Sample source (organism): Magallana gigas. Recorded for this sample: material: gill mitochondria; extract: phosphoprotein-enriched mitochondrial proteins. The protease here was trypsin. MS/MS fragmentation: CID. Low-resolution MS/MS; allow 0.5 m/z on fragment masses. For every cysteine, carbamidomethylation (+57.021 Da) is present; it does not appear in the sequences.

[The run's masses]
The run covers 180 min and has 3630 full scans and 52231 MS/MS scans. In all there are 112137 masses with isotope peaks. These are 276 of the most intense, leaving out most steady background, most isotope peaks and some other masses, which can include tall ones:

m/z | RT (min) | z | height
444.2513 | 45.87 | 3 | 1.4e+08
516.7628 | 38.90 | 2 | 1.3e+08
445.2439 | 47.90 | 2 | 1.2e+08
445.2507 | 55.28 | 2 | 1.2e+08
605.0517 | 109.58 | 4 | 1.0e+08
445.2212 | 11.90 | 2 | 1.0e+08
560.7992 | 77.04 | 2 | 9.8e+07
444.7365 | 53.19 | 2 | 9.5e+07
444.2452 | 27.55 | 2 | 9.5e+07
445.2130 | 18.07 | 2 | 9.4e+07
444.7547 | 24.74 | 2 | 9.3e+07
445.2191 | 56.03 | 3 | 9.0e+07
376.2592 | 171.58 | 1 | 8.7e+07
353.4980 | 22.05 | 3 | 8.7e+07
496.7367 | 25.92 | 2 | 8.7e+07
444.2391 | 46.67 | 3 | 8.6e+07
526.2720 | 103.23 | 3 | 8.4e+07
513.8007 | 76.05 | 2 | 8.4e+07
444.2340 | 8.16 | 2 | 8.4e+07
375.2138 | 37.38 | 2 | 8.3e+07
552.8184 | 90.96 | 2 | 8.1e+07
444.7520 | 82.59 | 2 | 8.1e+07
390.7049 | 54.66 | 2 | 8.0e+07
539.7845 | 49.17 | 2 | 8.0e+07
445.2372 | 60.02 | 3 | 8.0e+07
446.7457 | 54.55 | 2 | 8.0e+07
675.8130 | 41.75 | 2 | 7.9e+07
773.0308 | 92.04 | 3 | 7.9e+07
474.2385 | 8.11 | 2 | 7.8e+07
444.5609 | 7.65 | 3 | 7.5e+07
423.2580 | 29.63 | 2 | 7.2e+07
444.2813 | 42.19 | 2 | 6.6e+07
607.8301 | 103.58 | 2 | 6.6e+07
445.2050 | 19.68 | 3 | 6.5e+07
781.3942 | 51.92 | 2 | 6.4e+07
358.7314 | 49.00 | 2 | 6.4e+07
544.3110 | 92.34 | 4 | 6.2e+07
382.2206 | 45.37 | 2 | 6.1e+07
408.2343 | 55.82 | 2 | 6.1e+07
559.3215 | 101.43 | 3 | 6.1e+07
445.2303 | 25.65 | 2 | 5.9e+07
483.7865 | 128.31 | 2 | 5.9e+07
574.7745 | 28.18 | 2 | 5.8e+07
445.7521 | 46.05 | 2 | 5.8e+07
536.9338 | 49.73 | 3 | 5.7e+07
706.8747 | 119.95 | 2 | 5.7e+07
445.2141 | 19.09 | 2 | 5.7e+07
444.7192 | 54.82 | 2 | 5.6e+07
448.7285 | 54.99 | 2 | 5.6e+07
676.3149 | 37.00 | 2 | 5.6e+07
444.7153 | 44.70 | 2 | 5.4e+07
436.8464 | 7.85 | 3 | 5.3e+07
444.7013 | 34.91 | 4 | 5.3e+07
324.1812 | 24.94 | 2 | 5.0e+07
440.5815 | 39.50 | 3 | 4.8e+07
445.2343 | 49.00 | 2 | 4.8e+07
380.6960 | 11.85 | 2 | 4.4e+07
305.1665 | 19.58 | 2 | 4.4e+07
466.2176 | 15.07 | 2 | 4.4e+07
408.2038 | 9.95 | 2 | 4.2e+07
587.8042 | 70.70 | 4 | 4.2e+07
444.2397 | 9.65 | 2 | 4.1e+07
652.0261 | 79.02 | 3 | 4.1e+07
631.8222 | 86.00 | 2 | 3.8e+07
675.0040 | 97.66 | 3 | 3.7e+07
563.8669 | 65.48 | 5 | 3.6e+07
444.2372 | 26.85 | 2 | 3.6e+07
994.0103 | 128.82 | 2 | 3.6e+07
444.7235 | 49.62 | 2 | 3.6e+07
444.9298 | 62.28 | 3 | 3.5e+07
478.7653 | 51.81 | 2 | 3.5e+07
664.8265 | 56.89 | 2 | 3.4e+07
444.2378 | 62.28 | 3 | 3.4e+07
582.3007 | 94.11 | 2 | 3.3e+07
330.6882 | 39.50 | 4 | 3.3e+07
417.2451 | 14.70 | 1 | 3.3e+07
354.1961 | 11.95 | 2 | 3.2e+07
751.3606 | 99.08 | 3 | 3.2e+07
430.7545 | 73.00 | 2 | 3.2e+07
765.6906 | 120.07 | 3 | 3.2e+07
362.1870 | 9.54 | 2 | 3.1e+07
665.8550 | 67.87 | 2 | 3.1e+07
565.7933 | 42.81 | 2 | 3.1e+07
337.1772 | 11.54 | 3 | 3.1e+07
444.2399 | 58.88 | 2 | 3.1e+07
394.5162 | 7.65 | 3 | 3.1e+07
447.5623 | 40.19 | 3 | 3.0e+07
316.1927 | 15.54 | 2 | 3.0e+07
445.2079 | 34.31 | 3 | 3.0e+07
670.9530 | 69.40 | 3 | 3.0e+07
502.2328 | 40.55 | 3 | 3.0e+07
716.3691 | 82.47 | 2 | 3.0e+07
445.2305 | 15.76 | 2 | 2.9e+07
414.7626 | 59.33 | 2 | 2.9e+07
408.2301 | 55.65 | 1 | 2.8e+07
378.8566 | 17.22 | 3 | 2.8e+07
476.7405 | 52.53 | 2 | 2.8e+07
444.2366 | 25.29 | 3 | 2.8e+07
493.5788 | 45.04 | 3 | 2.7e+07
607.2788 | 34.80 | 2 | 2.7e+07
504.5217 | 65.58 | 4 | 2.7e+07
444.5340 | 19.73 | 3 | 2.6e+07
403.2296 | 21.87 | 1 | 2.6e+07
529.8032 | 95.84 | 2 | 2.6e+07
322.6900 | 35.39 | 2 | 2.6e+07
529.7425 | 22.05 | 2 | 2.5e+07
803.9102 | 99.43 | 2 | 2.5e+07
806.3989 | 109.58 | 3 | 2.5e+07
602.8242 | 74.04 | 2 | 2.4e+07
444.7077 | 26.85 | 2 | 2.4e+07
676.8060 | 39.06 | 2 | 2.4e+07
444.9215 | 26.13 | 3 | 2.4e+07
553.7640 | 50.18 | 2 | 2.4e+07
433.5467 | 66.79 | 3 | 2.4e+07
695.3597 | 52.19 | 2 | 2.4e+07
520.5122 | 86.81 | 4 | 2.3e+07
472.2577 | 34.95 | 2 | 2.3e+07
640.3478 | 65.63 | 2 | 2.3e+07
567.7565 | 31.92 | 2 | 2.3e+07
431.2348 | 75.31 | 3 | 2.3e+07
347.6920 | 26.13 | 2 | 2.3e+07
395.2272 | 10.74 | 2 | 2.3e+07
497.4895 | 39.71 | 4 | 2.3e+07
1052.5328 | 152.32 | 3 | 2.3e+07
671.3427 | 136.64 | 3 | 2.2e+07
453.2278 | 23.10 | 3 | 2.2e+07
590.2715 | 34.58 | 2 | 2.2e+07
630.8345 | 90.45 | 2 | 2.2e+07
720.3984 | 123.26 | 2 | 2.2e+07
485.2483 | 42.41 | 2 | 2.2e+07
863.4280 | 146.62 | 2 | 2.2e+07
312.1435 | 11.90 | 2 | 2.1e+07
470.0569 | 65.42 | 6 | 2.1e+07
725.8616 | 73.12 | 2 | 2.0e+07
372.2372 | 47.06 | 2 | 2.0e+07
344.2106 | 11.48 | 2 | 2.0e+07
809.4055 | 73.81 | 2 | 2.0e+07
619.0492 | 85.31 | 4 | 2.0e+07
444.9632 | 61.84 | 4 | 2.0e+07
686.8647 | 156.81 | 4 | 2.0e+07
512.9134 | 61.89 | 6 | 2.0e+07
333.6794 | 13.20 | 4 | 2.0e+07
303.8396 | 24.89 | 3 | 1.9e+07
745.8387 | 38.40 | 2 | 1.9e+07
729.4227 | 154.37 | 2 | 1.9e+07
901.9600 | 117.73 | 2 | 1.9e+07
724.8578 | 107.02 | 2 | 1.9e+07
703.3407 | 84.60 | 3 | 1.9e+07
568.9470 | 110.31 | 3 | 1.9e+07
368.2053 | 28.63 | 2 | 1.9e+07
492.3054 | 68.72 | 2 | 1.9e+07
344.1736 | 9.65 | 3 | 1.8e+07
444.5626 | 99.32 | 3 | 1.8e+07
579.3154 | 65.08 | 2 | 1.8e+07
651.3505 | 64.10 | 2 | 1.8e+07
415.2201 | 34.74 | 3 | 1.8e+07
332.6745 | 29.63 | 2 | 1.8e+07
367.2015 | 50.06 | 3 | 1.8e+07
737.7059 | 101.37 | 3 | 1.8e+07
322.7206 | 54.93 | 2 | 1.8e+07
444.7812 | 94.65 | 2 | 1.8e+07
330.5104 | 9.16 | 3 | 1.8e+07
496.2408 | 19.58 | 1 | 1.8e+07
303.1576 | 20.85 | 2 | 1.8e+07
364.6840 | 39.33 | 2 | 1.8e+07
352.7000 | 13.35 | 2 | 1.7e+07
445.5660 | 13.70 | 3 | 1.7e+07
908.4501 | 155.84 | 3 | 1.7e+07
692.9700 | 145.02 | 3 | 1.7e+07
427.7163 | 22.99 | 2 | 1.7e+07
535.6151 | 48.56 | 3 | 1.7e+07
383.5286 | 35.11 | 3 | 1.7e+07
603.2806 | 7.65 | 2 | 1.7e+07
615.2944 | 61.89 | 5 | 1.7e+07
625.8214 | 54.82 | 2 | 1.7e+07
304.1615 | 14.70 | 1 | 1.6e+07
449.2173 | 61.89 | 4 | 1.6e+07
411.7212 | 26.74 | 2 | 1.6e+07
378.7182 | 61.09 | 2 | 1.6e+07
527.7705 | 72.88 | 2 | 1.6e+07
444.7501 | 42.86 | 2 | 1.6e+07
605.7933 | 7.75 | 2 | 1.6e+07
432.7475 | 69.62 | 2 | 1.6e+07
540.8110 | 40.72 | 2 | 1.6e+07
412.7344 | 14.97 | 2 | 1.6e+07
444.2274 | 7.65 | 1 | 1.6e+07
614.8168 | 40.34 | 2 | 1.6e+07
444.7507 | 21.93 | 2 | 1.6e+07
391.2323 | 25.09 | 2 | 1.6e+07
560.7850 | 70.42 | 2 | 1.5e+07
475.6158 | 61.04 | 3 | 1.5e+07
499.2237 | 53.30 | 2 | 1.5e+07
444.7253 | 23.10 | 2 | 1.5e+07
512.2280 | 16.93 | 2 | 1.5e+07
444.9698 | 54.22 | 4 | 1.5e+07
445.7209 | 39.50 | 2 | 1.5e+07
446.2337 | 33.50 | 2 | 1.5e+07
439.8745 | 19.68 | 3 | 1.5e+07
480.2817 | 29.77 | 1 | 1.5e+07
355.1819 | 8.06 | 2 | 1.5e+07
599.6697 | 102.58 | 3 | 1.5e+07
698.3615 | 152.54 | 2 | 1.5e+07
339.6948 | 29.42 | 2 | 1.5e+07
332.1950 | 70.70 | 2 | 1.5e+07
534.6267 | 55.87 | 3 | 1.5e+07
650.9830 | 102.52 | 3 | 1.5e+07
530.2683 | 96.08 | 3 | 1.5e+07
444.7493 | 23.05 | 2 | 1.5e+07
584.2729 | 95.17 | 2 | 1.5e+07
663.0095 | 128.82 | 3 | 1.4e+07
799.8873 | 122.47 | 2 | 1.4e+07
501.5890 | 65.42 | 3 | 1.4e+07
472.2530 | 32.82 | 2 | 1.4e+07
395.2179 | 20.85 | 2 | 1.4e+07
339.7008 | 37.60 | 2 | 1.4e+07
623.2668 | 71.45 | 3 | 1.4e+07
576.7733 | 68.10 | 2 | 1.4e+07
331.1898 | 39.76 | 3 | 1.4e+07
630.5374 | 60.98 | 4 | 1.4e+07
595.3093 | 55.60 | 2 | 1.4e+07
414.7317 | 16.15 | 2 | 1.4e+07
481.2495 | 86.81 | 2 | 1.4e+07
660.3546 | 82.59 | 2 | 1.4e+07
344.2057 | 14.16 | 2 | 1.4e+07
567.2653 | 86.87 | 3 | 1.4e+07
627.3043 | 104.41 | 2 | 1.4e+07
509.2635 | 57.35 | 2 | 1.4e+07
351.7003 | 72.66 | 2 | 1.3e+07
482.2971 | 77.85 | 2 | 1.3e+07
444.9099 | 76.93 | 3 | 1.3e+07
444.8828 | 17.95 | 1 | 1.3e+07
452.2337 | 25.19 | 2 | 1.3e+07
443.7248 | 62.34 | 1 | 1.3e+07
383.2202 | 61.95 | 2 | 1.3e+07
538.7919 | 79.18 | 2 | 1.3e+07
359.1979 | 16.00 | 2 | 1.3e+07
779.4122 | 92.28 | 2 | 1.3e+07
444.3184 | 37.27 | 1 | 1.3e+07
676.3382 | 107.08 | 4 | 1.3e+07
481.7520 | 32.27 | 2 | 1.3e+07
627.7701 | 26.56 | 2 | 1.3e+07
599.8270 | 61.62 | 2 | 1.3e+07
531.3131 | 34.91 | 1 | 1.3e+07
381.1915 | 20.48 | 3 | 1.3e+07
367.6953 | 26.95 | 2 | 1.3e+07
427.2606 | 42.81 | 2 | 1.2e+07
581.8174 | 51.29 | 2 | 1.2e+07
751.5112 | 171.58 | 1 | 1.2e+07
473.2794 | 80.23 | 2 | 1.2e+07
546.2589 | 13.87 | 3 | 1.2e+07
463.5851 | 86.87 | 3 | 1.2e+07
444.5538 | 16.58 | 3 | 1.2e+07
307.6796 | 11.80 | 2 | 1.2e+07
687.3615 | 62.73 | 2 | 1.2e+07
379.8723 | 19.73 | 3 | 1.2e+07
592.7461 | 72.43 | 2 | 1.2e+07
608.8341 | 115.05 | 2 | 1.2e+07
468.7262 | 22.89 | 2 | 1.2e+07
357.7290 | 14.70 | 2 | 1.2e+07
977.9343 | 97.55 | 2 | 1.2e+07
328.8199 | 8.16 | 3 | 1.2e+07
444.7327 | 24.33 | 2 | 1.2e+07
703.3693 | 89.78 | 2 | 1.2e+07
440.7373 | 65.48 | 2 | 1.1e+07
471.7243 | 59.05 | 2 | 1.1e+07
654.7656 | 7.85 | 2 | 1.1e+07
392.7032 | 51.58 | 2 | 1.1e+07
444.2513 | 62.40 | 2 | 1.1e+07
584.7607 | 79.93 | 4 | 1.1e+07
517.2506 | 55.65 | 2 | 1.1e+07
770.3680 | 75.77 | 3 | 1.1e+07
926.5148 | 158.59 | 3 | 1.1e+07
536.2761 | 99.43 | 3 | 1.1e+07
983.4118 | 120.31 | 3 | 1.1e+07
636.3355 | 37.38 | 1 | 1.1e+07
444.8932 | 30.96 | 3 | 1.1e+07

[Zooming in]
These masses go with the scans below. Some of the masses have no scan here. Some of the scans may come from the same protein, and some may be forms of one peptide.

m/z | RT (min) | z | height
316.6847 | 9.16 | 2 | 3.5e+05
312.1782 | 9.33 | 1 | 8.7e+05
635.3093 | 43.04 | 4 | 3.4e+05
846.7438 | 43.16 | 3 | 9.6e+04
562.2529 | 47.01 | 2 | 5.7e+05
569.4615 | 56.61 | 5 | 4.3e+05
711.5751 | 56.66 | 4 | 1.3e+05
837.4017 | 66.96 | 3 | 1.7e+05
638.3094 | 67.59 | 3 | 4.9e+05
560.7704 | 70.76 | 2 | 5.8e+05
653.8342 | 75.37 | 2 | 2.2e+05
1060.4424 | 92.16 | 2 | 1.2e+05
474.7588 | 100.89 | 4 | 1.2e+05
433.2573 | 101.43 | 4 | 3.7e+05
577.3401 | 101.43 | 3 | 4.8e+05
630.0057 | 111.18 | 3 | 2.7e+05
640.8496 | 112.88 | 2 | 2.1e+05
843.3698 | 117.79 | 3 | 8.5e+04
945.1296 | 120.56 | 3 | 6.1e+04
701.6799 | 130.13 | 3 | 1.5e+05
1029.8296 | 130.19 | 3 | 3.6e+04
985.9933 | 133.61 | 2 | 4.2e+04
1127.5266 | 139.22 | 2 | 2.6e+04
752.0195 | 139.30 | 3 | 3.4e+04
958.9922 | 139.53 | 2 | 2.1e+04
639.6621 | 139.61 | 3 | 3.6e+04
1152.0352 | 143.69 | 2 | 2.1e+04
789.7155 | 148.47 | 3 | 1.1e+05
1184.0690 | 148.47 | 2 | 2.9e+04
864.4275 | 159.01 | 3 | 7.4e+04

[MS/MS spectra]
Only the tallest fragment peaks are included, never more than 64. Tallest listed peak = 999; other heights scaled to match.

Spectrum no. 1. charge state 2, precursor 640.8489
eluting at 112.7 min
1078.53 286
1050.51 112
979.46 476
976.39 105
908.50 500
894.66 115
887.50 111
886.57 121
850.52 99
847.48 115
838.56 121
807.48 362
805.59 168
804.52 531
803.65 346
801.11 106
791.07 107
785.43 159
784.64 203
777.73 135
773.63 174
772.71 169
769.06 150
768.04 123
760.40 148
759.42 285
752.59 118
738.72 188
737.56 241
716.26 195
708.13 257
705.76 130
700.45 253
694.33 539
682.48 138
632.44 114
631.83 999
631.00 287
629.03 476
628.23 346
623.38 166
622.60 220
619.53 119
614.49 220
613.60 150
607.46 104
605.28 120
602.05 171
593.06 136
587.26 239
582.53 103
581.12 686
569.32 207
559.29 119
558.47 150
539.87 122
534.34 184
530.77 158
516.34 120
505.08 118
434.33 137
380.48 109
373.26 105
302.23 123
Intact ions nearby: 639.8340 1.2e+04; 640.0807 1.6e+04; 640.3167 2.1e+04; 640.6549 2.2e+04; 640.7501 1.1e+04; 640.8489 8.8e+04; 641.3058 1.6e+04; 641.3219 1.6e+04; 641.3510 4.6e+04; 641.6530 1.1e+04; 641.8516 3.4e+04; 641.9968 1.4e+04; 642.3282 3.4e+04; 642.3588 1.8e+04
Suggested sequence: MAVATLLFEGTK
Confidence in the match: 0.99
Protein: Alkylglycerone-phosphate synthase (A0A8W8NCV6, Magallana gigas)
Fragment assignments:
434.33	y4
581.12	y5
694.33	y6
807.48	y7
908.50	y8
979.46	y9
1078.53	y10
539.87	y10²⁺
302.23	b3
373.26	b4
587.26	b6
700.45	b7
847.48	b8
976.39	b9
569.32	b6-H2O
631.83	p-H2O²⁺

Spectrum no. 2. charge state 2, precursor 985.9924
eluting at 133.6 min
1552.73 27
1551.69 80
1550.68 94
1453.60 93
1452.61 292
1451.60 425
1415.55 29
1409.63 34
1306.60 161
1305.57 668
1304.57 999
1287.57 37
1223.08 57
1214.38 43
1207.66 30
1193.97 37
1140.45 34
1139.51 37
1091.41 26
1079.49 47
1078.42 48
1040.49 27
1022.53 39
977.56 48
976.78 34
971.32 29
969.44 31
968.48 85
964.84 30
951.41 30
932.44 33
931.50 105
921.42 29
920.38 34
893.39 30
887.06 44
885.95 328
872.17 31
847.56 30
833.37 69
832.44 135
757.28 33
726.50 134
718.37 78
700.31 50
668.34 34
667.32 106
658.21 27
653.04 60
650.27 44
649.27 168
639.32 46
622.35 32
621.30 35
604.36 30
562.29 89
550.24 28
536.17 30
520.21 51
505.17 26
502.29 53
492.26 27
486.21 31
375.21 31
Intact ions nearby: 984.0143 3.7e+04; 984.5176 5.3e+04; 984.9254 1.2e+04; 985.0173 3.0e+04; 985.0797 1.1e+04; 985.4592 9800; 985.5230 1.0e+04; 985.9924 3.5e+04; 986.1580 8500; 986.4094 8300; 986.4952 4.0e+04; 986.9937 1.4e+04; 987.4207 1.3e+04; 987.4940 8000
Suggested sequence: YGSIVFPEFVNGVNCLR
Confidence in the match: 0.99
Protein: Alkylglycerone-phosphate synthase (A0A8W8NCV6, Magallana gigas)
Fragment assignments:
562.29	y4
718.37	y6
832.44	y7
931.50	y8
1078.42	y9
1207.66	y10
604.36	y10²⁺
1304.57	y11
1451.60	y12
726.50	y12²⁺
1550.68	y13
520.21	b5
667.32	b6
893.39	b8
1040.49	b9
1139.51	b10
1409.63	b13
700.31	y6-H2O
1287.57	y11-NH3
502.29	b5-H2O
649.27	b6-H2O
1022.53	b9-H2O
492.26	a5
639.32	a6
650.27	b6-H2O+i
668.34	b6+i
833.37	y7+i
932.44	y8+i
1140.45	b10+i
1305.57	y11+i
1452.61	y12+i
1551.69	y13+i

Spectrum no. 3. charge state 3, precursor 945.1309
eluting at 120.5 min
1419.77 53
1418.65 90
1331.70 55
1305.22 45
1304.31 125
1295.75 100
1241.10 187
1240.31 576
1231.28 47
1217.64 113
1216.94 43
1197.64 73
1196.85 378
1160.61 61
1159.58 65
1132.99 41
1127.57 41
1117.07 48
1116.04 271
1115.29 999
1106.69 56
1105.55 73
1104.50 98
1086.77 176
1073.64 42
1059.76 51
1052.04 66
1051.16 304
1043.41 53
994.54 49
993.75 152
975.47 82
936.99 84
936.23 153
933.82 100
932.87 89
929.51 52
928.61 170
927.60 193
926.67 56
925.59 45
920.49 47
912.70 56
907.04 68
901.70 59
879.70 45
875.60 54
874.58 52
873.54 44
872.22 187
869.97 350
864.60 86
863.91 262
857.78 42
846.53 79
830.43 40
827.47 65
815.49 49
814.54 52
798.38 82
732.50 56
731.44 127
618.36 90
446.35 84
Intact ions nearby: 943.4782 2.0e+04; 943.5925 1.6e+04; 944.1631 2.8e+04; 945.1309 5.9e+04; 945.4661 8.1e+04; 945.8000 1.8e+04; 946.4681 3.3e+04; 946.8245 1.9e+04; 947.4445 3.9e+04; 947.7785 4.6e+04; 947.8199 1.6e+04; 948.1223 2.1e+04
Suggested sequence: ILQSYGADINCLD[+14.0157]EEGLTPLHYAAR
Confidence in the match: 0.15
Could also be: ILQSYGADINCLDE[+14.0157]EGLTPLHYAAR, probability 0.10; ILQSYGADINCLDEE[+14.0157]GLTPLHYAAR, probability 0.10; anything else, probability 0.65
The doubt is over which residue is modified.
Protein: a variant or close relative of Ion transport domain-containing protein (A0A8W8JLH0, Magallana gigas), if the peptide is right
Fragment assignments (first sequence):
827.47	y7
993.75	y17²⁺
1051.16	y18²⁺
1086.77	y19²⁺
1115.29	y20²⁺
1196.85	y21²⁺
798.38	y21³⁺
1240.31	y22²⁺
1304.31	y23²⁺
869.97	y23³⁺
618.36	b11²⁺
830.43	b8-H2O
1217.64	b11-H2O

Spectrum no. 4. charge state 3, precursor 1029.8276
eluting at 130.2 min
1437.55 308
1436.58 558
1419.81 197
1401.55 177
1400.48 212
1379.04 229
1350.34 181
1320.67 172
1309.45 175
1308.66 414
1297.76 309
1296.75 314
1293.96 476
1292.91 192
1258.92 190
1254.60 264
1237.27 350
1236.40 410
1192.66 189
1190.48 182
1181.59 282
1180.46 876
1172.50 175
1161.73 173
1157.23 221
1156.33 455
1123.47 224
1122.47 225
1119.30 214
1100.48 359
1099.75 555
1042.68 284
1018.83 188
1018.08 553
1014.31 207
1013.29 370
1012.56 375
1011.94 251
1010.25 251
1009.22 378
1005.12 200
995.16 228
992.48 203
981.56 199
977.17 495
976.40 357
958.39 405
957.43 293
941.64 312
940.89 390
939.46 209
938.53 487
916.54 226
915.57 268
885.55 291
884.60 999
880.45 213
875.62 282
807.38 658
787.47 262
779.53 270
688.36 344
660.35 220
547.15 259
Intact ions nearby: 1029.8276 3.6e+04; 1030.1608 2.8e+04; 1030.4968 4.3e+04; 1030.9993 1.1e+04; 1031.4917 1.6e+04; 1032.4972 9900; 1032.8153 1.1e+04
Suggested sequence: unassigned

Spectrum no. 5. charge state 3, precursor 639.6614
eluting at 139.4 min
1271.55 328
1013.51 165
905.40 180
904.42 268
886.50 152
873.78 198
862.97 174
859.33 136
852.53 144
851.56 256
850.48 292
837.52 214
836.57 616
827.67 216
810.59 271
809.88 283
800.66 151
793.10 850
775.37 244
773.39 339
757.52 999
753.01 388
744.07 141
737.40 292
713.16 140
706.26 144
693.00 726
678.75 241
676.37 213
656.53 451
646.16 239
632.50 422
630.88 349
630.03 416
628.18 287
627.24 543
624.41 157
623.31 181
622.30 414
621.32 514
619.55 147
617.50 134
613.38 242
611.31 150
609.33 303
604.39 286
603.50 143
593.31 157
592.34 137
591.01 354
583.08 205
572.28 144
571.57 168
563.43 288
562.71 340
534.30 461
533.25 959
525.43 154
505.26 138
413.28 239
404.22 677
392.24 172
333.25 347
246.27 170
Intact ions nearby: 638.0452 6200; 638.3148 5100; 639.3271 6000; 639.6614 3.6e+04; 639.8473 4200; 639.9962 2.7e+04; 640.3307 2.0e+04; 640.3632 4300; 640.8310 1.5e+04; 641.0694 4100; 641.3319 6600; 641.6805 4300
Suggested sequence: GIQNPVQLYEEIEASAR
Confidence in the match: 0.99
Protein: Alkylglycerone-phosphate synthase (A0A8W8NCV6, Magallana gigas)
Fragment assignments:
246.27	y2
333.25	y3
404.22	y4
533.25	y5
775.37	y7
904.42	y8
591.01	y10²⁺
753.01	y13²⁺
809.88	y14²⁺
413.28	b4
609.33	b6
737.40	b7
850.48	b8
1013.51	b9
572.28	b10²⁺
1271.55	b11
693.00	b12²⁺
757.52	b13²⁺
793.10	b14²⁺
836.57	b15²⁺
525.43	y9-H2O²⁺
744.07	y13-H2O²⁺
592.34	b6-NH3
562.71	b10-H2O²⁺
627.24	b11-H2O²⁺
862.97	b16-H2O²⁺
905.40	y8+i

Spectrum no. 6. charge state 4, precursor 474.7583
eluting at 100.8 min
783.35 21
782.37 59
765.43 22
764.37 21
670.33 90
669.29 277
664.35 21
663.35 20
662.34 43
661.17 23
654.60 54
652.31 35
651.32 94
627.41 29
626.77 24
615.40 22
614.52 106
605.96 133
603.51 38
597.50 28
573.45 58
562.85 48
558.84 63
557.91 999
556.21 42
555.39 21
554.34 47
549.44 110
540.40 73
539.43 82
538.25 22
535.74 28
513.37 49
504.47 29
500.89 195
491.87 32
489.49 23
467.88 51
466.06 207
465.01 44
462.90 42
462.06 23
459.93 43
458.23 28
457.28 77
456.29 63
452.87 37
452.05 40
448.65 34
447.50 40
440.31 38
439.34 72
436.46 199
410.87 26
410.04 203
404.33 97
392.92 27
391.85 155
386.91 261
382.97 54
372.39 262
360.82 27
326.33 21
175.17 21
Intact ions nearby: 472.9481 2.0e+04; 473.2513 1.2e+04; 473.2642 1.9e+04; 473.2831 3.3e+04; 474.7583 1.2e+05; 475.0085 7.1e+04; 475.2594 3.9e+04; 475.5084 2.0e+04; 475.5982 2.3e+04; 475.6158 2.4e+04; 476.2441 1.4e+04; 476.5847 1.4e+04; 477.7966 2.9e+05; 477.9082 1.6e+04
Suggested sequence: QYYTLLNEVPLHLHR
Confidence in the match: 0.99
Protein: Ras GTPase-activating protein-binding protein 2 (CGI_10005086, K1QEJ0, Magallana gigas)
Fragment assignments:
175.17	y1
386.91	y6²⁺
436.46	y7²⁺
500.89	y8²⁺
557.91	y9²⁺
372.39	y9³⁺
614.52	y10²⁺
410.04	y10³⁺
556.21	b4
669.29	b5
782.37	b6
391.85	b6²⁺
651.32	b5-H2O
670.33	b5+i
783.35	b6+i

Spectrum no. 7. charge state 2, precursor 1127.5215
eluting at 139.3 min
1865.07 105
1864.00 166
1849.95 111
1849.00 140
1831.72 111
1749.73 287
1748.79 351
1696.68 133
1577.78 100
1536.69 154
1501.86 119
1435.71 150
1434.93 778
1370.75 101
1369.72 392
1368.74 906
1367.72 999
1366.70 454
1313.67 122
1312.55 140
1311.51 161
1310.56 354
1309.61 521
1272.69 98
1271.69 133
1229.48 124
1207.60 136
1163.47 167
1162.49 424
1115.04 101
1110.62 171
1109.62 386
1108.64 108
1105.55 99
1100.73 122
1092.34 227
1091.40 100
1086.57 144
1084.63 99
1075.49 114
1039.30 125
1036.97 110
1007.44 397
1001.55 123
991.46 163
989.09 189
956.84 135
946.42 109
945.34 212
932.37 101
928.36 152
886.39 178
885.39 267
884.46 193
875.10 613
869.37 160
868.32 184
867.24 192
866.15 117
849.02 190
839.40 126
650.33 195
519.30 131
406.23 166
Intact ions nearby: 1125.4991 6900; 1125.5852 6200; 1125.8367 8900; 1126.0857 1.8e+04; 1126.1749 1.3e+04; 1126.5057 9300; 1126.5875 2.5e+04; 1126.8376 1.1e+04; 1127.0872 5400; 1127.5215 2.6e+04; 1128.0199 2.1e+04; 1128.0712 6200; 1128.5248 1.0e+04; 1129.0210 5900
Suggested sequence: NYIDPDNIFGNNNLMIGDSK
Confidence in the match: 0.99
Protein: Alkylglycerone-phosphate synthase (A0A8W8NCV6, Magallana gigas)
Fragment assignments:
406.23	y4
519.30	y5
650.33	y6
991.46	y9
1105.55	y10
1162.49	y11
1309.61	y12
1536.69	y14
1748.79	y16
875.10	y16²⁺
932.37	y17²⁺
989.09	y18²⁺
945.34	b8
1092.34	b9
928.36	b8-NH3
1075.49	b9-NH3
1831.72	b16-NH3
946.42	b8+i
1163.47	y11+i
1310.56	y12+i
1749.73	y16+i

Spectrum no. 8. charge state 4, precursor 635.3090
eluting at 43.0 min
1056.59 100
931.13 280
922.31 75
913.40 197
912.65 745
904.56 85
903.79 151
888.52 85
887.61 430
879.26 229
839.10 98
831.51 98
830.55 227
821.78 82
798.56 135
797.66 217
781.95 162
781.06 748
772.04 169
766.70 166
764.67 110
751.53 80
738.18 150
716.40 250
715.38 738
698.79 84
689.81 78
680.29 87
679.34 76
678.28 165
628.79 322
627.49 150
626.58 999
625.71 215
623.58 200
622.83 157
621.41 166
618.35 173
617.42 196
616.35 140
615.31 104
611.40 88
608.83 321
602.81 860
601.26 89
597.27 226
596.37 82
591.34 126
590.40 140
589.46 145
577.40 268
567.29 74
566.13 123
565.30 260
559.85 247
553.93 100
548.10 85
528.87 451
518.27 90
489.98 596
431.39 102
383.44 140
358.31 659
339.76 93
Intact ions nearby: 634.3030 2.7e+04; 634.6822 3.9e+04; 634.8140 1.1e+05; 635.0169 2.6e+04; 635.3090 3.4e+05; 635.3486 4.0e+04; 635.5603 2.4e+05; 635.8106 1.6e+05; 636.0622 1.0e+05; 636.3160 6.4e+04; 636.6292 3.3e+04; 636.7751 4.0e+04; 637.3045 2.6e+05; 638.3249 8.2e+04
Suggested sequence: HLAENLSNVNSRD[+14.0157]ETEPQNQTK
Confidence in the match: 0.40
Could also be: HLAENLSNVNSR[+14.0157]DETEPQNQTK, probability 0.25; HLAENLSNVNSRDE[+14.0157]TEPQNQTK, probability 0.15; HLAENLSNVNSRDETE[+14.0157]PQNQTK, probability 0.05
The doubt is over which residue is modified.
Protein: Uncharacterized protein (CGI_10008857, K1PWC8, Magallana gigas)
Fragment assignments (first sequence):
618.35	y5
715.38	y6
358.31	y6²⁺
680.29	y11²⁺
781.06	y13²⁺
830.55	y14²⁺
887.61	y15²⁺
931.13	y16²⁺
565.30	b5
678.28	b6
339.76	b6²⁺
383.44	b7²⁺
489.98	b9²⁺
797.66	b14²⁺
912.65	b16²⁺
608.83	b16³⁺
601.26	y5-NH3
839.10	b15-H2O²⁺
566.13	b5+i
679.34	b6+i
716.40	y6+i

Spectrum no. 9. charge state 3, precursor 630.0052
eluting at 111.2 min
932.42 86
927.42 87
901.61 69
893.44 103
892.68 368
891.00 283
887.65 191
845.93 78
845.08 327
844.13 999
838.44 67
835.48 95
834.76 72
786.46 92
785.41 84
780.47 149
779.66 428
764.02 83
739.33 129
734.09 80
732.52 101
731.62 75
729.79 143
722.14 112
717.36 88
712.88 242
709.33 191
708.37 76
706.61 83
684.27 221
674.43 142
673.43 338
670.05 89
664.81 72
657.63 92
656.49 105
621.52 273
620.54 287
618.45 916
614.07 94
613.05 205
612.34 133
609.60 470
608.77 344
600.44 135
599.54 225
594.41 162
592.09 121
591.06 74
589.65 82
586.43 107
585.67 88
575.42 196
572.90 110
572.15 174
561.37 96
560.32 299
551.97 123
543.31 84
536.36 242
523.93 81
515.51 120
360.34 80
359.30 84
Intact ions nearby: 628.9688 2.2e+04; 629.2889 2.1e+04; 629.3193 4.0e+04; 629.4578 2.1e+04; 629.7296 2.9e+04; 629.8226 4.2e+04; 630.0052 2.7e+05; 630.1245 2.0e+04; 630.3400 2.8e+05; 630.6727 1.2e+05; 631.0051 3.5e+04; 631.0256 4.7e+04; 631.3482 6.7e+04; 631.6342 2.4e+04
Suggested sequence: NSEDQATIKDILTVVNK
Confidence in the match: 0.99
Protein: Uncharacterized protein (CGI_10008857, K1PWC8, Magallana gigas)
Fragment assignments:
560.32	y5
673.43	y6
786.46	y7
901.61	y8
515.51	y9²⁺
572.15	y10²⁺
722.14	y13²⁺
779.66	y14²⁺
844.13	y15²⁺
887.65	y16²⁺
551.97	b10²⁺
608.77	b11²⁺
664.81	b12²⁺
561.37	y5+i
674.43	y6+i

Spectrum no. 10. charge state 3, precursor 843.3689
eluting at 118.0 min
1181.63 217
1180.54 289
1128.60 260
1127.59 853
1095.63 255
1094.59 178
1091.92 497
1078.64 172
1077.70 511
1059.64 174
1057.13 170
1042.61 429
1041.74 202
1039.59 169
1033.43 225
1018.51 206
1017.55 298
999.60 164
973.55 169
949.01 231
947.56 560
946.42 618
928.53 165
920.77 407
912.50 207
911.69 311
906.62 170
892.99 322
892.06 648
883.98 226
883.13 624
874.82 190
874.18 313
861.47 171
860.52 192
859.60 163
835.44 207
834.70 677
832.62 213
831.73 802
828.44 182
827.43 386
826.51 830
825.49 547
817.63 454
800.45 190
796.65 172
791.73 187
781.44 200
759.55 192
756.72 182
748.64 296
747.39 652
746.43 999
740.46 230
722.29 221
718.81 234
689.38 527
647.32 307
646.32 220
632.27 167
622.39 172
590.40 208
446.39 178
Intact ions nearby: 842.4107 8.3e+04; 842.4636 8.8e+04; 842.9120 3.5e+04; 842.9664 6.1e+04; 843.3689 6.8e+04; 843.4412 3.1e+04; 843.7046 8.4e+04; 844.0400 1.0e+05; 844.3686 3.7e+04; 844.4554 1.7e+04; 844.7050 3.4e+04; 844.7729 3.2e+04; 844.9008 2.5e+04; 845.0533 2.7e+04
Suggested sequence: GFCTGHEPDSMEFSSLGGWVATR
Confidence in the match: 0.90
Protein: Alkylglycerone-phosphate synthase (A0A8W8NCV6, Magallana gigas)
Fragment assignments:
446.39	y4
632.27	y5
689.38	y6
746.43	y7
859.60	y8
946.42	y9
1033.43	y10
1180.54	y11
748.64	b13²⁺
791.73	b14²⁺
835.44	b15²⁺
892.06	b16²⁺
920.77	b17²⁺
949.01	b18²⁺
1091.92	b20²⁺
928.53	y9-H2O
1181.63	y11+i

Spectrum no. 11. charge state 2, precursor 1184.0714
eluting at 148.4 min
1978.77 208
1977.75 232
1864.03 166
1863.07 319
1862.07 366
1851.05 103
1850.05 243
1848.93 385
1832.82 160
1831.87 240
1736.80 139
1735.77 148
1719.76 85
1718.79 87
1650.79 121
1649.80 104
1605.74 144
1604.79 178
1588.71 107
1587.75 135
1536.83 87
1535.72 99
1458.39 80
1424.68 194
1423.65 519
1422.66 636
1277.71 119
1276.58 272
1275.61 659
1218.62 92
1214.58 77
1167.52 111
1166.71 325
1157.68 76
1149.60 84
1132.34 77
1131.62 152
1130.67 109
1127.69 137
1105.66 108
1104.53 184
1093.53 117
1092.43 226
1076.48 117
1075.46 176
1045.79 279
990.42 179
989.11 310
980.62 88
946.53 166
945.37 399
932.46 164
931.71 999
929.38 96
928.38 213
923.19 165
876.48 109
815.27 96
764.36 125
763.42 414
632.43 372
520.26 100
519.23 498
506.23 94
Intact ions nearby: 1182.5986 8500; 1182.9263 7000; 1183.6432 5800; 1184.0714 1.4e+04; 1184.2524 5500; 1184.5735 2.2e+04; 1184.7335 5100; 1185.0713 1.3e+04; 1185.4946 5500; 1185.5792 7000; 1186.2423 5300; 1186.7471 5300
Relative to scan 7, this peptide measures about 113.10 Da heavier. Recurring here: scan 7's b8 and b9. Shifted by that mass: scan 7's y4 to 519.23 (y5 here), y5 to 632.43 (y6 here), y6 to 763.42 (y7 here), y9 to 1104.53 (y10 here), y10 to 1218.62 (y11 here).
Suggested sequence: NYIDPDNIFGNNNLMIGDSKL
Confidence in the match: 0.99
Protein: Alkylglycerone-phosphate synthase (A0A8W8NCV6, Magallana gigas)
Fragment assignments:
519.23	y5
632.43	y6
763.42	y7
876.48	y8
990.42	y9
1104.53	y10
1218.62	y11
1275.61	y12
1422.66	y13
1535.72	y14
1649.80	y15
1862.07	y17
931.71	y17²⁺
989.11	y18²⁺
506.23	b4
945.37	b8
1092.43	b9
1149.60	b10
1604.79	b14
1735.77	b15
1848.93	b16
815.27	b7-NH3
928.38	b8-NH3
1075.46	b9-NH3
1132.34	b10-NH3
1587.75	b14-NH3
1718.79	b15-NH3
1831.87	b16-NH3
520.26	y5+i
764.36	y7+i
929.38	b8-NH3+i
946.53	b8+i
1076.48	b9-NH3+i
1093.53	b9+i
1105.66	y10+i
1276.58	y12+i
1423.65	y13+i
1536.83	y14+i
1588.71	b14-NH3+i
1605.74	b14+i
1650.79	y15+i
1719.76	b15-NH3+i
1736.80	b15+i
1832.82	b16-NH3+i
1850.05	b16+i
1863.07	y17+i

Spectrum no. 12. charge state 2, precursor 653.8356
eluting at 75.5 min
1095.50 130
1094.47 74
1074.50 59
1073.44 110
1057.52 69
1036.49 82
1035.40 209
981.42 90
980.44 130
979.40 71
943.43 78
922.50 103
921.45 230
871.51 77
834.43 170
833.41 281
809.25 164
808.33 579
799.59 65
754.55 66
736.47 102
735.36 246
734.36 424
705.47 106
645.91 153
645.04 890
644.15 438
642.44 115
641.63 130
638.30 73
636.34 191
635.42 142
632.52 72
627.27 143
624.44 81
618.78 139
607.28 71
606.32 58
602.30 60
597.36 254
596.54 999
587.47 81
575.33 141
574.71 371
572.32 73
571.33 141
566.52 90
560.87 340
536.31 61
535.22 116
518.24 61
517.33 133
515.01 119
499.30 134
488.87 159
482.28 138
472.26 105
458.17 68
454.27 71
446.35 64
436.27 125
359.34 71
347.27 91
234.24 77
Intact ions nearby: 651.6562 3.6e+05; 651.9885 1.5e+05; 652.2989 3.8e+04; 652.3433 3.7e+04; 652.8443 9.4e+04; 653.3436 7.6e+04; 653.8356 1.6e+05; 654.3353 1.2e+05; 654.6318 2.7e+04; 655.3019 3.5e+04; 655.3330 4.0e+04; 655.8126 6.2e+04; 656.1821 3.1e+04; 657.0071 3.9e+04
Suggested sequence: SALNLCSDVISK
Confidence in the match: 0.99
Protein: Glutamate [NMDA] receptor subunit 1 (CGI_10009660, K1P6C7, Magallana gigas)
Fragment assignments:
234.24	y2
347.27	y3
446.35	y4
808.33	y7
921.45	y8
1035.40	y9
574.71	y10²⁺
499.30	b5
1073.44	b10
482.28	b5-NH3
943.43	b9-NH3
645.04	p-H2O²⁺
809.25	y7+i
922.50	y8+i
1036.49	y9+i
1074.50	b10+i

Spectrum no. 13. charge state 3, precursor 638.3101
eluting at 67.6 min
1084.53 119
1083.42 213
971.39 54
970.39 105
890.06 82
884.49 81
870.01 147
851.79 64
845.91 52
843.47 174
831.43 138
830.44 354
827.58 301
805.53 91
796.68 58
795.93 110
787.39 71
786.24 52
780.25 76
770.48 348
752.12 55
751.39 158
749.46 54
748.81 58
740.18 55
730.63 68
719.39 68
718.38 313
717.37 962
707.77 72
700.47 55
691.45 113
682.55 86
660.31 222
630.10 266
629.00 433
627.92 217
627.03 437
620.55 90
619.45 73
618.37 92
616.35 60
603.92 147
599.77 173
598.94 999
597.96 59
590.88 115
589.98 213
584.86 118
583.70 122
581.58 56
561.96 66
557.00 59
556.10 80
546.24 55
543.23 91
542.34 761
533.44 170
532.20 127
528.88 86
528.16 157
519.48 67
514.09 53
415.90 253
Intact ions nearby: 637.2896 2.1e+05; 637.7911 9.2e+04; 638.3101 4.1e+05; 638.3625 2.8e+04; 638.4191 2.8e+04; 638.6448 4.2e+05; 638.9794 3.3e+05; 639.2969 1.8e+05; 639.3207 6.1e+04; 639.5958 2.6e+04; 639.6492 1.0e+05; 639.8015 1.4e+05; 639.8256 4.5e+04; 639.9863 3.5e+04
Suggested sequence: NLTAHCESGIIGQDLER
Confidence in the match: 0.99
Protein: Alkylglycerone-phosphate synthase (A0A8W8NCV6, Magallana gigas)
Fragment assignments:
532.20	y4
660.31	y5
717.37	y6
830.44	y7
415.90	y7²⁺
843.47	y15²⁺
970.39	b9
1083.42	b10
542.34	b10²⁺
598.94	b11²⁺
627.03	b12²⁺
691.45	b13²⁺
805.53	b15²⁺
870.01	b16²⁺
533.44	b10-H2O²⁺
589.98	b11-H2O²⁺
618.37	b12-H2O²⁺
682.55	b13-H2O²⁺
718.38	y6+i
831.43	y7+i
971.39	b9+i
1084.53	b10+i

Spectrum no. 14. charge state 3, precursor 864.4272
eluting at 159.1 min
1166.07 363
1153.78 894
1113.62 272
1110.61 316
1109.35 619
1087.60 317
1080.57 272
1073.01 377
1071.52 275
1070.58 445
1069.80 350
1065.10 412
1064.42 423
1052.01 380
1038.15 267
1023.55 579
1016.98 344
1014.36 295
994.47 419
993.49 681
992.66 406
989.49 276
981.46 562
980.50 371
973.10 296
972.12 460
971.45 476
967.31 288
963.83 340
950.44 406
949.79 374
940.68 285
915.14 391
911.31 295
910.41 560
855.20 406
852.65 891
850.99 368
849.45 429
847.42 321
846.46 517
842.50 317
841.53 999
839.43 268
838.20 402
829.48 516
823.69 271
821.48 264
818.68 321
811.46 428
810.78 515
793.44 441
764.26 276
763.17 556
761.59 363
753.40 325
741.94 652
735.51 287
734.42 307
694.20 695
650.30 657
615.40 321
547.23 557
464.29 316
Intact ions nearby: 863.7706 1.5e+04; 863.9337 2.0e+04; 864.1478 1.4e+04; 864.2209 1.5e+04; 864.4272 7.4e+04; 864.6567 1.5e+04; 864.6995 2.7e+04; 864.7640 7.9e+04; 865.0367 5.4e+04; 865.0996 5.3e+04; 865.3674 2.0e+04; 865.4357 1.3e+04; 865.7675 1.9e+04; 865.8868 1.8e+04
Suggested sequence: TAEEAIQDIVNANLQAFIWDSSR
Confidence in the match: 0.90
Protein: Glutamate [NMDA] receptor subunit 1 (CGI_10009660, K1P6C7, Magallana gigas)
Fragment assignments:
464.29	y4
650.30	y5
910.41	y7
981.46	y8
761.59	y13²⁺
989.49	y17²⁺
1070.58	b10
741.94	b14²⁺
841.53	b16²⁺
915.14	b17²⁺
971.45	b9 or b18²⁺
911.31	y7+i
1071.52	b10+i

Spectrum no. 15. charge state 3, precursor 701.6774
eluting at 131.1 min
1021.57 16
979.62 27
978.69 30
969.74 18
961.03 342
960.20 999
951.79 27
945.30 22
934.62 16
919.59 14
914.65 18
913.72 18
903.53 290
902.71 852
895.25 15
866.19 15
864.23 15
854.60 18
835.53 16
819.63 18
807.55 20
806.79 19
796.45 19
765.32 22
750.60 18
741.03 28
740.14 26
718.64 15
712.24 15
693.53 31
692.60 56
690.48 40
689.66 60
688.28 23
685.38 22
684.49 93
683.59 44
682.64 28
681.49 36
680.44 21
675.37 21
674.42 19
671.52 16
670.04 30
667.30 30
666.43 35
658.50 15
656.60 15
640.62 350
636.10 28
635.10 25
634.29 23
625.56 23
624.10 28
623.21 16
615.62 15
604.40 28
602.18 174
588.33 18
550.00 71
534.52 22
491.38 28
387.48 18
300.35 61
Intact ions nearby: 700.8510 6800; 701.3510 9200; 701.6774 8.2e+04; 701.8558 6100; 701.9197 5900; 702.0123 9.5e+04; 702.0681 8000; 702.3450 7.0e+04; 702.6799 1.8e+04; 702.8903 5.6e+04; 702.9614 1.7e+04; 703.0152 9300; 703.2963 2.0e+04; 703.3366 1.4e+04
Suggested sequence: ALDPDLDEIEKVMETQEK
Confidence in the match: 0.99
Protein: Ion transport domain-containing protein (A0A8W8JLH0, Magallana gigas)
Fragment assignments:
634.29	y5
765.32	y6
902.71	y15²⁺
602.18	y15³⁺
960.20	y16²⁺
640.62	y16³⁺
300.35	b3
670.04	b12²⁺

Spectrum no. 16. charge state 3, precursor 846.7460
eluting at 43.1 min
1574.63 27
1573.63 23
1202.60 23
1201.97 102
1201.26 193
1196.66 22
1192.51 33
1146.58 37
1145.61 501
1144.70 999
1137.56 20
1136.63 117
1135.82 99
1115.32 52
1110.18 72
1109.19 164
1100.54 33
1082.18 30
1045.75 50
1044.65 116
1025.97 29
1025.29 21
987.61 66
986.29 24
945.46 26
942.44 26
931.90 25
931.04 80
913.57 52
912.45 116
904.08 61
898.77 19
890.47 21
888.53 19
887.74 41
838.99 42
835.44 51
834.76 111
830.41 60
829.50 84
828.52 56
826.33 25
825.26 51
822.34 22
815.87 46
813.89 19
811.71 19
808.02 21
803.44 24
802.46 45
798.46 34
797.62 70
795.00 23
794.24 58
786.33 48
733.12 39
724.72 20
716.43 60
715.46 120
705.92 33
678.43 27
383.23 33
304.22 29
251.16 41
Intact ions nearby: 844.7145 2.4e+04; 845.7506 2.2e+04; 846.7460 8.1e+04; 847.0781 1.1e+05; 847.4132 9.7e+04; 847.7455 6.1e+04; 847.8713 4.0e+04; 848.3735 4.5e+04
Suggested sequence: HLAENLSNVNSRD[+14.0157]ETEPQNQTK
Confidence in the match: 0.45
Could also be: HLAENLSNVNSR[+14.0157]DETEPQNQTK, probability 0.30; HLAENLSNVNSRDE[+14.0157]TEPQNQTK, probability 0.10; anything else, probability 0.15
The doubt is over which residue is modified.
Protein: Uncharacterized protein (CGI_10008857, K1PWC8, Magallana gigas)
Fragment assignments (first sequence):
715.46	y6
945.46	y8
887.74	y15²⁺
931.04	y16²⁺
987.61	y17²⁺
1044.65	y18²⁺
1109.19	y19²⁺
1144.70	y20²⁺
1201.26	y21²⁺
251.16	b2
678.43	b6
383.23	b7²⁺
733.12	b13²⁺
797.62	b14²⁺
912.45	b16²⁺
1082.18	b19²⁺
1196.66	b21²⁺
1135.82	y20-H2O²⁺
304.22	b3-H2O
716.43	y6+i

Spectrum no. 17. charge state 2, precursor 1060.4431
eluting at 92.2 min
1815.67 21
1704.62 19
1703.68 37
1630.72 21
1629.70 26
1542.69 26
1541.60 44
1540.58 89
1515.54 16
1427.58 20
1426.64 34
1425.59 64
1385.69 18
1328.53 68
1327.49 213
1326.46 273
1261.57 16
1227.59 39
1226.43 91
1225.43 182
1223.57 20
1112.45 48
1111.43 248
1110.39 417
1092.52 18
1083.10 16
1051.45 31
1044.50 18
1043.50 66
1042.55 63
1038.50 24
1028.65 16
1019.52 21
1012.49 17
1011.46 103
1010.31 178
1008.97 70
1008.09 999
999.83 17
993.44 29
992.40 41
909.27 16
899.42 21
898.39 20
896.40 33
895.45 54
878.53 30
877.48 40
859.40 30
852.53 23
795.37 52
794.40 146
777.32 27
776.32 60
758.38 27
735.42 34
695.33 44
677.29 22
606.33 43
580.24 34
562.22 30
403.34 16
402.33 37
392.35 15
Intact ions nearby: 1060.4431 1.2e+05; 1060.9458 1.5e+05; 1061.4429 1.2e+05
Suggested sequence: TSDLYDVTDPDYEDADGTK
Confidence in the match: 0.99
Protein: Uncharacterized protein (CGI_10008857, K1PWC8, Magallana gigas)
Fragment assignments:
606.33	y6
735.42	y7
898.39	y8
1110.39	y10
1225.43	y11
1326.46	y12
1425.59	y13
1540.58	y14
1703.68	y15
852.53	y15²⁺
580.24	b5
695.33	b6
794.40	b7
895.45	b8
1010.31	b9
1629.70	b14
1815.67	b16
562.22	b5-H2O
677.29	b6-H2O
776.32	b7-H2O
877.48	b8-H2O
992.40	b9-H2O
1051.45	p-H2O²⁺
777.32	b7-H2O+i
795.37	b7+i
896.40	b8+i
993.44	b9-H2O+i
1011.46	b9+i
1111.43	y10+i
1226.43	y11+i
1327.49	y12+i
1426.64	y13+i
1541.60	y14+i
1630.72	b14+i
1704.62	y15+i

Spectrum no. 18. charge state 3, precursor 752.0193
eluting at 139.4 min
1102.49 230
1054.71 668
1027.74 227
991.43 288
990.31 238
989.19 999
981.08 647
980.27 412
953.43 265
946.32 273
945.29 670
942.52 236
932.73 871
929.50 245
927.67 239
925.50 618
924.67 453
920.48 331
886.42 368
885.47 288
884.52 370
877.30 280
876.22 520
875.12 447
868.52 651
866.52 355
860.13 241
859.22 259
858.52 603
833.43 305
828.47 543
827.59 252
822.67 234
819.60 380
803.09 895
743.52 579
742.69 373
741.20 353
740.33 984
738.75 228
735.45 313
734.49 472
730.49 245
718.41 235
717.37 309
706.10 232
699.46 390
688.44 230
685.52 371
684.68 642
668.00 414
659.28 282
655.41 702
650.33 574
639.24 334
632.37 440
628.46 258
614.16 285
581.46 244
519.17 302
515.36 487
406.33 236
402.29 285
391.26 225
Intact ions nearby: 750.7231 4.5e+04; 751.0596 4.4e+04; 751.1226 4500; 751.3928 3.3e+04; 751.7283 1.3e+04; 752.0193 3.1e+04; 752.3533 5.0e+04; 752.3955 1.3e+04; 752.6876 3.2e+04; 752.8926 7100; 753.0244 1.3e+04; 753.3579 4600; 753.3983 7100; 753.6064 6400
Same neutral mass as scan 7, at another charge and at about the same time. Recurring here: that scan's b8, y4, y5, y6, y9, y16²⁺, y17²⁺ and y18²⁺.
Suggested sequence: NYIDPDNIFGNNNLMIGDSK
Confidence in the match: 0.99
Protein: Alkylglycerone-phosphate synthase (A0A8W8NCV6, Magallana gigas)
Fragment assignments:
406.33	y4
519.17	y5
650.33	y6
991.43	y9
655.41	y12²⁺
875.12	y16²⁺
932.73	y17²⁺
989.19	y18²⁺
391.26	b3
945.29	b8
632.37	b11²⁺
803.09	b14²⁺
868.52	b15²⁺
953.43	b17²⁺
1054.71	b19²⁺
946.32	b8+i

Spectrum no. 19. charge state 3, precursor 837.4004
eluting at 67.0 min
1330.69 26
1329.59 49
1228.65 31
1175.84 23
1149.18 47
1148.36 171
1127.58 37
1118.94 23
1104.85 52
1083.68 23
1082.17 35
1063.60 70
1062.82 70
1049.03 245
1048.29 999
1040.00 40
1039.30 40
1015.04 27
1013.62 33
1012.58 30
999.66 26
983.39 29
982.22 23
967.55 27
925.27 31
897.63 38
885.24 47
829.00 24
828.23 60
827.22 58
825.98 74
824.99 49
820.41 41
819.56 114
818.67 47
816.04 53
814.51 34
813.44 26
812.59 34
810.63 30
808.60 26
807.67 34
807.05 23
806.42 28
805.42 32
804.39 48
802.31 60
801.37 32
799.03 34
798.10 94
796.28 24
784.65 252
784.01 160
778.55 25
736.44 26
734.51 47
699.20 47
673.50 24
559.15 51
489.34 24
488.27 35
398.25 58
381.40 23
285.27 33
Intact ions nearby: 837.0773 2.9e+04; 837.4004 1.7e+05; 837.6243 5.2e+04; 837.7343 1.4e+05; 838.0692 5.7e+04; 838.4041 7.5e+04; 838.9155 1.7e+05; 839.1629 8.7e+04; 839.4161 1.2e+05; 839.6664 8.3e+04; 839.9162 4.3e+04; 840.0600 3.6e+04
Suggested sequence: SQSIPTQSSKPDLEDYSSDAVQK
Confidence in the match: 0.99
Protein: non-specific serine/threonine protein kinase (CGI_10024624, K1REG5, Magallana gigas)
Fragment assignments:
1012.58	y9
798.10	y14²⁺
999.66	y18²⁺
1048.29	y19²⁺
1148.36	y21²⁺
398.25	b4-H2O

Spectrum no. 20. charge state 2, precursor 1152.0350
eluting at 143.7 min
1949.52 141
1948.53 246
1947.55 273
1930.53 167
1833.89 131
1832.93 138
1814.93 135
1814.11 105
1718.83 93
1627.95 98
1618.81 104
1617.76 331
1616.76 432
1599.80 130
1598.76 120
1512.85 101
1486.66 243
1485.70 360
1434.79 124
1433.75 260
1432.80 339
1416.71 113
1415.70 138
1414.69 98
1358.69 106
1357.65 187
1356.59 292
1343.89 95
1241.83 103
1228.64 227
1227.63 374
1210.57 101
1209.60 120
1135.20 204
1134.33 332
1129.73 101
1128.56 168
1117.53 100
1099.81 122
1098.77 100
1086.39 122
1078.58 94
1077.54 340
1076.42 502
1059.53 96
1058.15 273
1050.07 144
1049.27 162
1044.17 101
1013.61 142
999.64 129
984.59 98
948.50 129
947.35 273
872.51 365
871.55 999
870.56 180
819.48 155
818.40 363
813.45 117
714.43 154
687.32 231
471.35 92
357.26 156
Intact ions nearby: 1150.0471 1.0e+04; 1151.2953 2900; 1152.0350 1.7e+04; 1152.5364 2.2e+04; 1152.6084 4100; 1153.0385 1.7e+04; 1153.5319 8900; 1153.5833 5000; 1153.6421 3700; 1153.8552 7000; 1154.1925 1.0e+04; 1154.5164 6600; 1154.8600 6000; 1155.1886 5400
Suggested sequence: EEGVVKLDEEVEEMTDNPAGL
Confidence in the match: 0.99
Protein: Lysophosphatidic acid phosphatase type 6 (A0A8W8P0T4, Magallana gigas)
Fragment assignments:
357.26	y4
471.35	y5
687.32	y7
818.40	y8
947.35	y9
1076.42	y10
870.56	b8
999.64	b9
1128.56	b10
1227.63	b11
1356.59	b12
1485.70	b13
1616.76	b14
1832.93	b16
1058.15	b19²⁺
1059.53	y10-NH3
1415.70	y13-H2O
1209.60	b11-H2O
1598.76	b14-H2O
1599.80	b14-NH3
819.48	y8+i
948.50	y9+i
1077.54	y10+i
1129.73	b10+i
1228.64	b11+i
1357.65	b12+i
1416.71	y13-H2O+i
1486.66	b13+i
1617.76	b14+i
1833.89	b16+i

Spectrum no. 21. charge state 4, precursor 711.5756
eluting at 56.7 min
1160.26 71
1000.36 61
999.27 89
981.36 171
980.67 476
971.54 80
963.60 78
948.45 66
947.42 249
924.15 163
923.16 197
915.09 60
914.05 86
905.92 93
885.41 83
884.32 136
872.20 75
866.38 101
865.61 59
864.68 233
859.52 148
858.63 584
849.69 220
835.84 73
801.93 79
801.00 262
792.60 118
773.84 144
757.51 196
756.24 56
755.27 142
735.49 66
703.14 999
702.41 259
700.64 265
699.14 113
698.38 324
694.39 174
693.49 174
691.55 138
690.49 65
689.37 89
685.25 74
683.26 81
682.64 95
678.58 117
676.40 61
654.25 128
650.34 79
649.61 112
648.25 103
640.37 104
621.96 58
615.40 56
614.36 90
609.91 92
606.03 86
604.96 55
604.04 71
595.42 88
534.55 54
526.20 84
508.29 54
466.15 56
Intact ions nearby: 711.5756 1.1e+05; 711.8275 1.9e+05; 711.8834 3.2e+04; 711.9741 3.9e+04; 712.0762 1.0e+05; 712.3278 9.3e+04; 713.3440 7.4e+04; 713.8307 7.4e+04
Suggested sequence: DHSSVNDEDEDSNTALHLATLHGHTK
Confidence in the match: 0.99
Protein: Ion transport domain-containing protein (A0A8W8JLH0, Magallana gigas)
Fragment assignments:
614.36	y11²⁺
700.64	y13²⁺
757.51	y14²⁺
801.00	y15²⁺
858.63	y16²⁺
923.16	y17²⁺
980.67	y18²⁺
654.25	y18³⁺
526.20	b5
640.37	b6
755.27	b7
884.32	b8
999.27	b9
508.29	b5-H2O
864.68	y24³⁺ or y8
866.38	b8-H2O or b24³⁺
981.36	b9-H2O or b18-H2O²⁺
756.24	b7+i
885.41	b8+i
1000.36	b9+i

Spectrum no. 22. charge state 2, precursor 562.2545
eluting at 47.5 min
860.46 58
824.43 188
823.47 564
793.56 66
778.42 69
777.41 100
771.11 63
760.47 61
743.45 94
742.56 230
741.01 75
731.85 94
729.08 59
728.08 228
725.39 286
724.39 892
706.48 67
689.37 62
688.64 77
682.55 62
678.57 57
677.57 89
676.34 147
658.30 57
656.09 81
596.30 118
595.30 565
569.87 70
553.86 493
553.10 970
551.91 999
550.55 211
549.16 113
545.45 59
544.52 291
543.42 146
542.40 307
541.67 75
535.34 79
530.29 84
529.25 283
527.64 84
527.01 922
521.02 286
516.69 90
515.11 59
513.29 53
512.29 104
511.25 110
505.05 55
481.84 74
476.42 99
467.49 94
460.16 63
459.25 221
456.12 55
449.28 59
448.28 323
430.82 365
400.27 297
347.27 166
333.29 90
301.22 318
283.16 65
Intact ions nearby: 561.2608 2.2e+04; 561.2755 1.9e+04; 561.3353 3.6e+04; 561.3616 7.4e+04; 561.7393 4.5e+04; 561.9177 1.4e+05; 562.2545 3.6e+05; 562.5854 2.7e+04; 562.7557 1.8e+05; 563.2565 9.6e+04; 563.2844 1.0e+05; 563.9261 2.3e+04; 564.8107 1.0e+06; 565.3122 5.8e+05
Suggested sequence: DGQVEFTGDR
Confidence in the match: 0.99
Protein: Alkylglycerone-phosphate synthase (A0A8W8NCV6, Magallana gigas)
Fragment assignments:
347.27	y3
448.28	y4
595.30	y5
724.39	y6
823.47	y7
476.42	y8²⁺
301.22	b3
400.27	b4
529.25	b5
676.34	b6
777.41	b7
283.16	b3-H2O
511.25	b5-H2O
658.30	b6-H2O
449.28	y4+i
530.29	b5+i
596.30	y5+i
725.39	y6+i
824.43	y7+i

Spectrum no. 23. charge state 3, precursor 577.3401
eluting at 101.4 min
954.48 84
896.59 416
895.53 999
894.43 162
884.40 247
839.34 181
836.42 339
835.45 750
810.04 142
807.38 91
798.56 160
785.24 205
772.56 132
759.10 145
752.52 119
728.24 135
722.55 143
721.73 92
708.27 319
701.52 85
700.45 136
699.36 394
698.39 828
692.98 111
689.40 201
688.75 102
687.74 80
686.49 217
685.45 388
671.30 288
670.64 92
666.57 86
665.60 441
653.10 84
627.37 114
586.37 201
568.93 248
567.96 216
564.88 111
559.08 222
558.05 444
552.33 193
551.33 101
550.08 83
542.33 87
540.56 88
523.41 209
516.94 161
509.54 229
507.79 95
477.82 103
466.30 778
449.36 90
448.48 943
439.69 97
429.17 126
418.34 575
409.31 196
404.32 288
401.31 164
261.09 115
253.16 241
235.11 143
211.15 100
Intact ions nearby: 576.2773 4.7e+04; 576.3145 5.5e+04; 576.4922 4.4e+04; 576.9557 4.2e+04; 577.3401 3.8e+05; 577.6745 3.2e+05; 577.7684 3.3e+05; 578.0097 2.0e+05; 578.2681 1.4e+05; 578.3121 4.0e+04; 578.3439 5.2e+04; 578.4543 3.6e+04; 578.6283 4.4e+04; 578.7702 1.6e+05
Suggested sequence: REDLLAHPLVNALLR
Confidence in the match: 0.99
Protein: Ion transport domain-containing protein (A0A8W8JLH0, Magallana gigas)
Fragment assignments:
586.37	y5
685.45	y6
798.56	y7
895.53	y8
448.48	y8²⁺
516.94	y9²⁺
552.33	y10²⁺
627.37	b5
698.39	b6
835.45	b7
418.34	b7²⁺
523.41	b9²⁺
401.31	y3 or b3
665.60	y12²⁺ or b12²⁺
686.49	y6+i
699.36	b6+i
836.42	b7+i
896.59	y8+i

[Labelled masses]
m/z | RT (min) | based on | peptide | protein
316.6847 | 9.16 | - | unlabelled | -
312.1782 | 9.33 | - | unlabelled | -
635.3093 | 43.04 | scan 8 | HLAENLSNVNSRD[+14.0157]ETEPQNQTK (site uncertain) | Uncharacterized protein (K1PWC8)
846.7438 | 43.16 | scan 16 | HLAENLSNVNSRD[+14.0157]ETEPQNQTK (site uncertain) | Uncharacterized protein (K1PWC8)
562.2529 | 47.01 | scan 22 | DGQVEFTGDR | Alkylglycerone-phosphate synthase (A0A8W8NCV6)
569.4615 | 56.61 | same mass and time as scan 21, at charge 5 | DHSSVNDEDEDSNTALHLATLHGHTK | Ion transport domain-containing protein (A0A8W8JLH0)
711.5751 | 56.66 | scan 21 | DHSSVNDEDEDSNTALHLATLHGHTK | Ion transport domain-containing protein (A0A8W8JLH0)
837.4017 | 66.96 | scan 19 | SQSIPTQSSKPDLEDYSSDAVQK | non-specific serine/threonine protein kinase (K1REG5)
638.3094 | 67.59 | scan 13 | NLTAHCESGIIGQDLER | Alkylglycerone-phosphate synthase (A0A8W8NCV6)
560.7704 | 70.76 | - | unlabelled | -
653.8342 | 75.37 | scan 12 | SALNLCSDVISK | Glutamate [NMDA] receptor subunit 1 (K1P6C7)
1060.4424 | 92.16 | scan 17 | TSDLYDVTDPDYEDADGTK | Uncharacterized protein (K1PWC8)
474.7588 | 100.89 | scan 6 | QYYTLLNEVPLHLHR | Ras GTPase-activating protein-binding protein 2 (K1QEJ0)
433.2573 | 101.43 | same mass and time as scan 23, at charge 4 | REDLLAHPLVNALLR | Ion transport domain-containing protein (A0A8W8JLH0)
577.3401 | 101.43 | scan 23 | REDLLAHPLVNALLR | Ion transport domain-containing protein (A0A8W8JLH0)
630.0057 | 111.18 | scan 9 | NSEDQATIKDILTVVNK | Uncharacterized protein (K1PWC8)
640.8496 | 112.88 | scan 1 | MAVATLLFEGTK | Alkylglycerone-phosphate synthase (A0A8W8NCV6)
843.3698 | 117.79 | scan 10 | GFCTGHEPDSMEFSSLGGWVATR | Alkylglycerone-phosphate synthase (A0A8W8NCV6)
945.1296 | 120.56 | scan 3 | ILQSYGADINCLD[+14.0157]EEGLTPLHYAAR (only a guess) | a variant or close relative of Ion transport domain-containing protein (A0A8W8JLH0), if the peptide is right
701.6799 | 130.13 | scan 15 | ALDPDLDEIEKVMETQEK | Ion transport domain-containing protein (A0A8W8JLH0)
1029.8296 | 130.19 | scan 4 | unlabelled | -
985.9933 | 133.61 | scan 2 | YGSIVFPEFVNGVNCLR | Alkylglycerone-phosphate synthase (A0A8W8NCV6)
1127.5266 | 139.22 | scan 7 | NYIDPDNIFGNNNLMIGDSK | Alkylglycerone-phosphate synthase (A0A8W8NCV6)
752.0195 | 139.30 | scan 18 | NYIDPDNIFGNNNLMIGDSK | Alkylglycerone-phosphate synthase (A0A8W8NCV6)
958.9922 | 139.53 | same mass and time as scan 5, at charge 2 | GIQNPVQLYEEIEASAR | Alkylglycerone-phosphate synthase (A0A8W8NCV6)
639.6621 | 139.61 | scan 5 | GIQNPVQLYEEIEASAR | Alkylglycerone-phosphate synthase (A0A8W8NCV6)
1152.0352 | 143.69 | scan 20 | EEGVVKLDEEVEEMTDNPAGL | Lysophosphatidic acid phosphatase type 6 (A0A8W8P0T4)
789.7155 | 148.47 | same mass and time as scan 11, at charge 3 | NYIDPDNIFGNNNLMIGDSKL | Alkylglycerone-phosphate synthase (A0A8W8NCV6)
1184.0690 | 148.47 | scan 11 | NYIDPDNIFGNNNLMIGDSKL | Alkylglycerone-phosphate synthase (A0A8W8NCV6)
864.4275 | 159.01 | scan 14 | TAEEAIQDIVNANLQAFIWDSSR | Glutamate [NMDA] receptor subunit 1 (K1P6C7)

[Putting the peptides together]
- Scans 1, 2, 5, 7, 10, 11, 13, 18 and 22: 8 peptides of Alkylglycerone-phosphate synthase (A0A8W8NCV6, Magallana gigas). These scans cover residues 64-73, 229-245, 251-273, 346-362, 419-430, 543-559 and 600-620 of its 620 residues.
- Scans 8, 9, 16 and 17: 3 peptides of Uncharacterized protein (CGI_10008857, K1PWC8, Magallana gigas). These scans cover residues 214-232, 303-324 and 348-364 of its 551 residues.
- Scans 12 and 14: 2 peptides of Glutamate [NMDA] receptor subunit 1 (CGI_10009660, K1P6C7, Magallana gigas). These scans cover residues 71-82 and 713-735 of its 968 residues.
- Scans 15, 21 and 23: 3 peptides of Ion transport domain-containing protein (A0A8W8JLH0, Magallana gigas). These scans cover residues 551-576, 802-816 and 1155-1172 of its 1219 residues. Scan 3 may belong here too.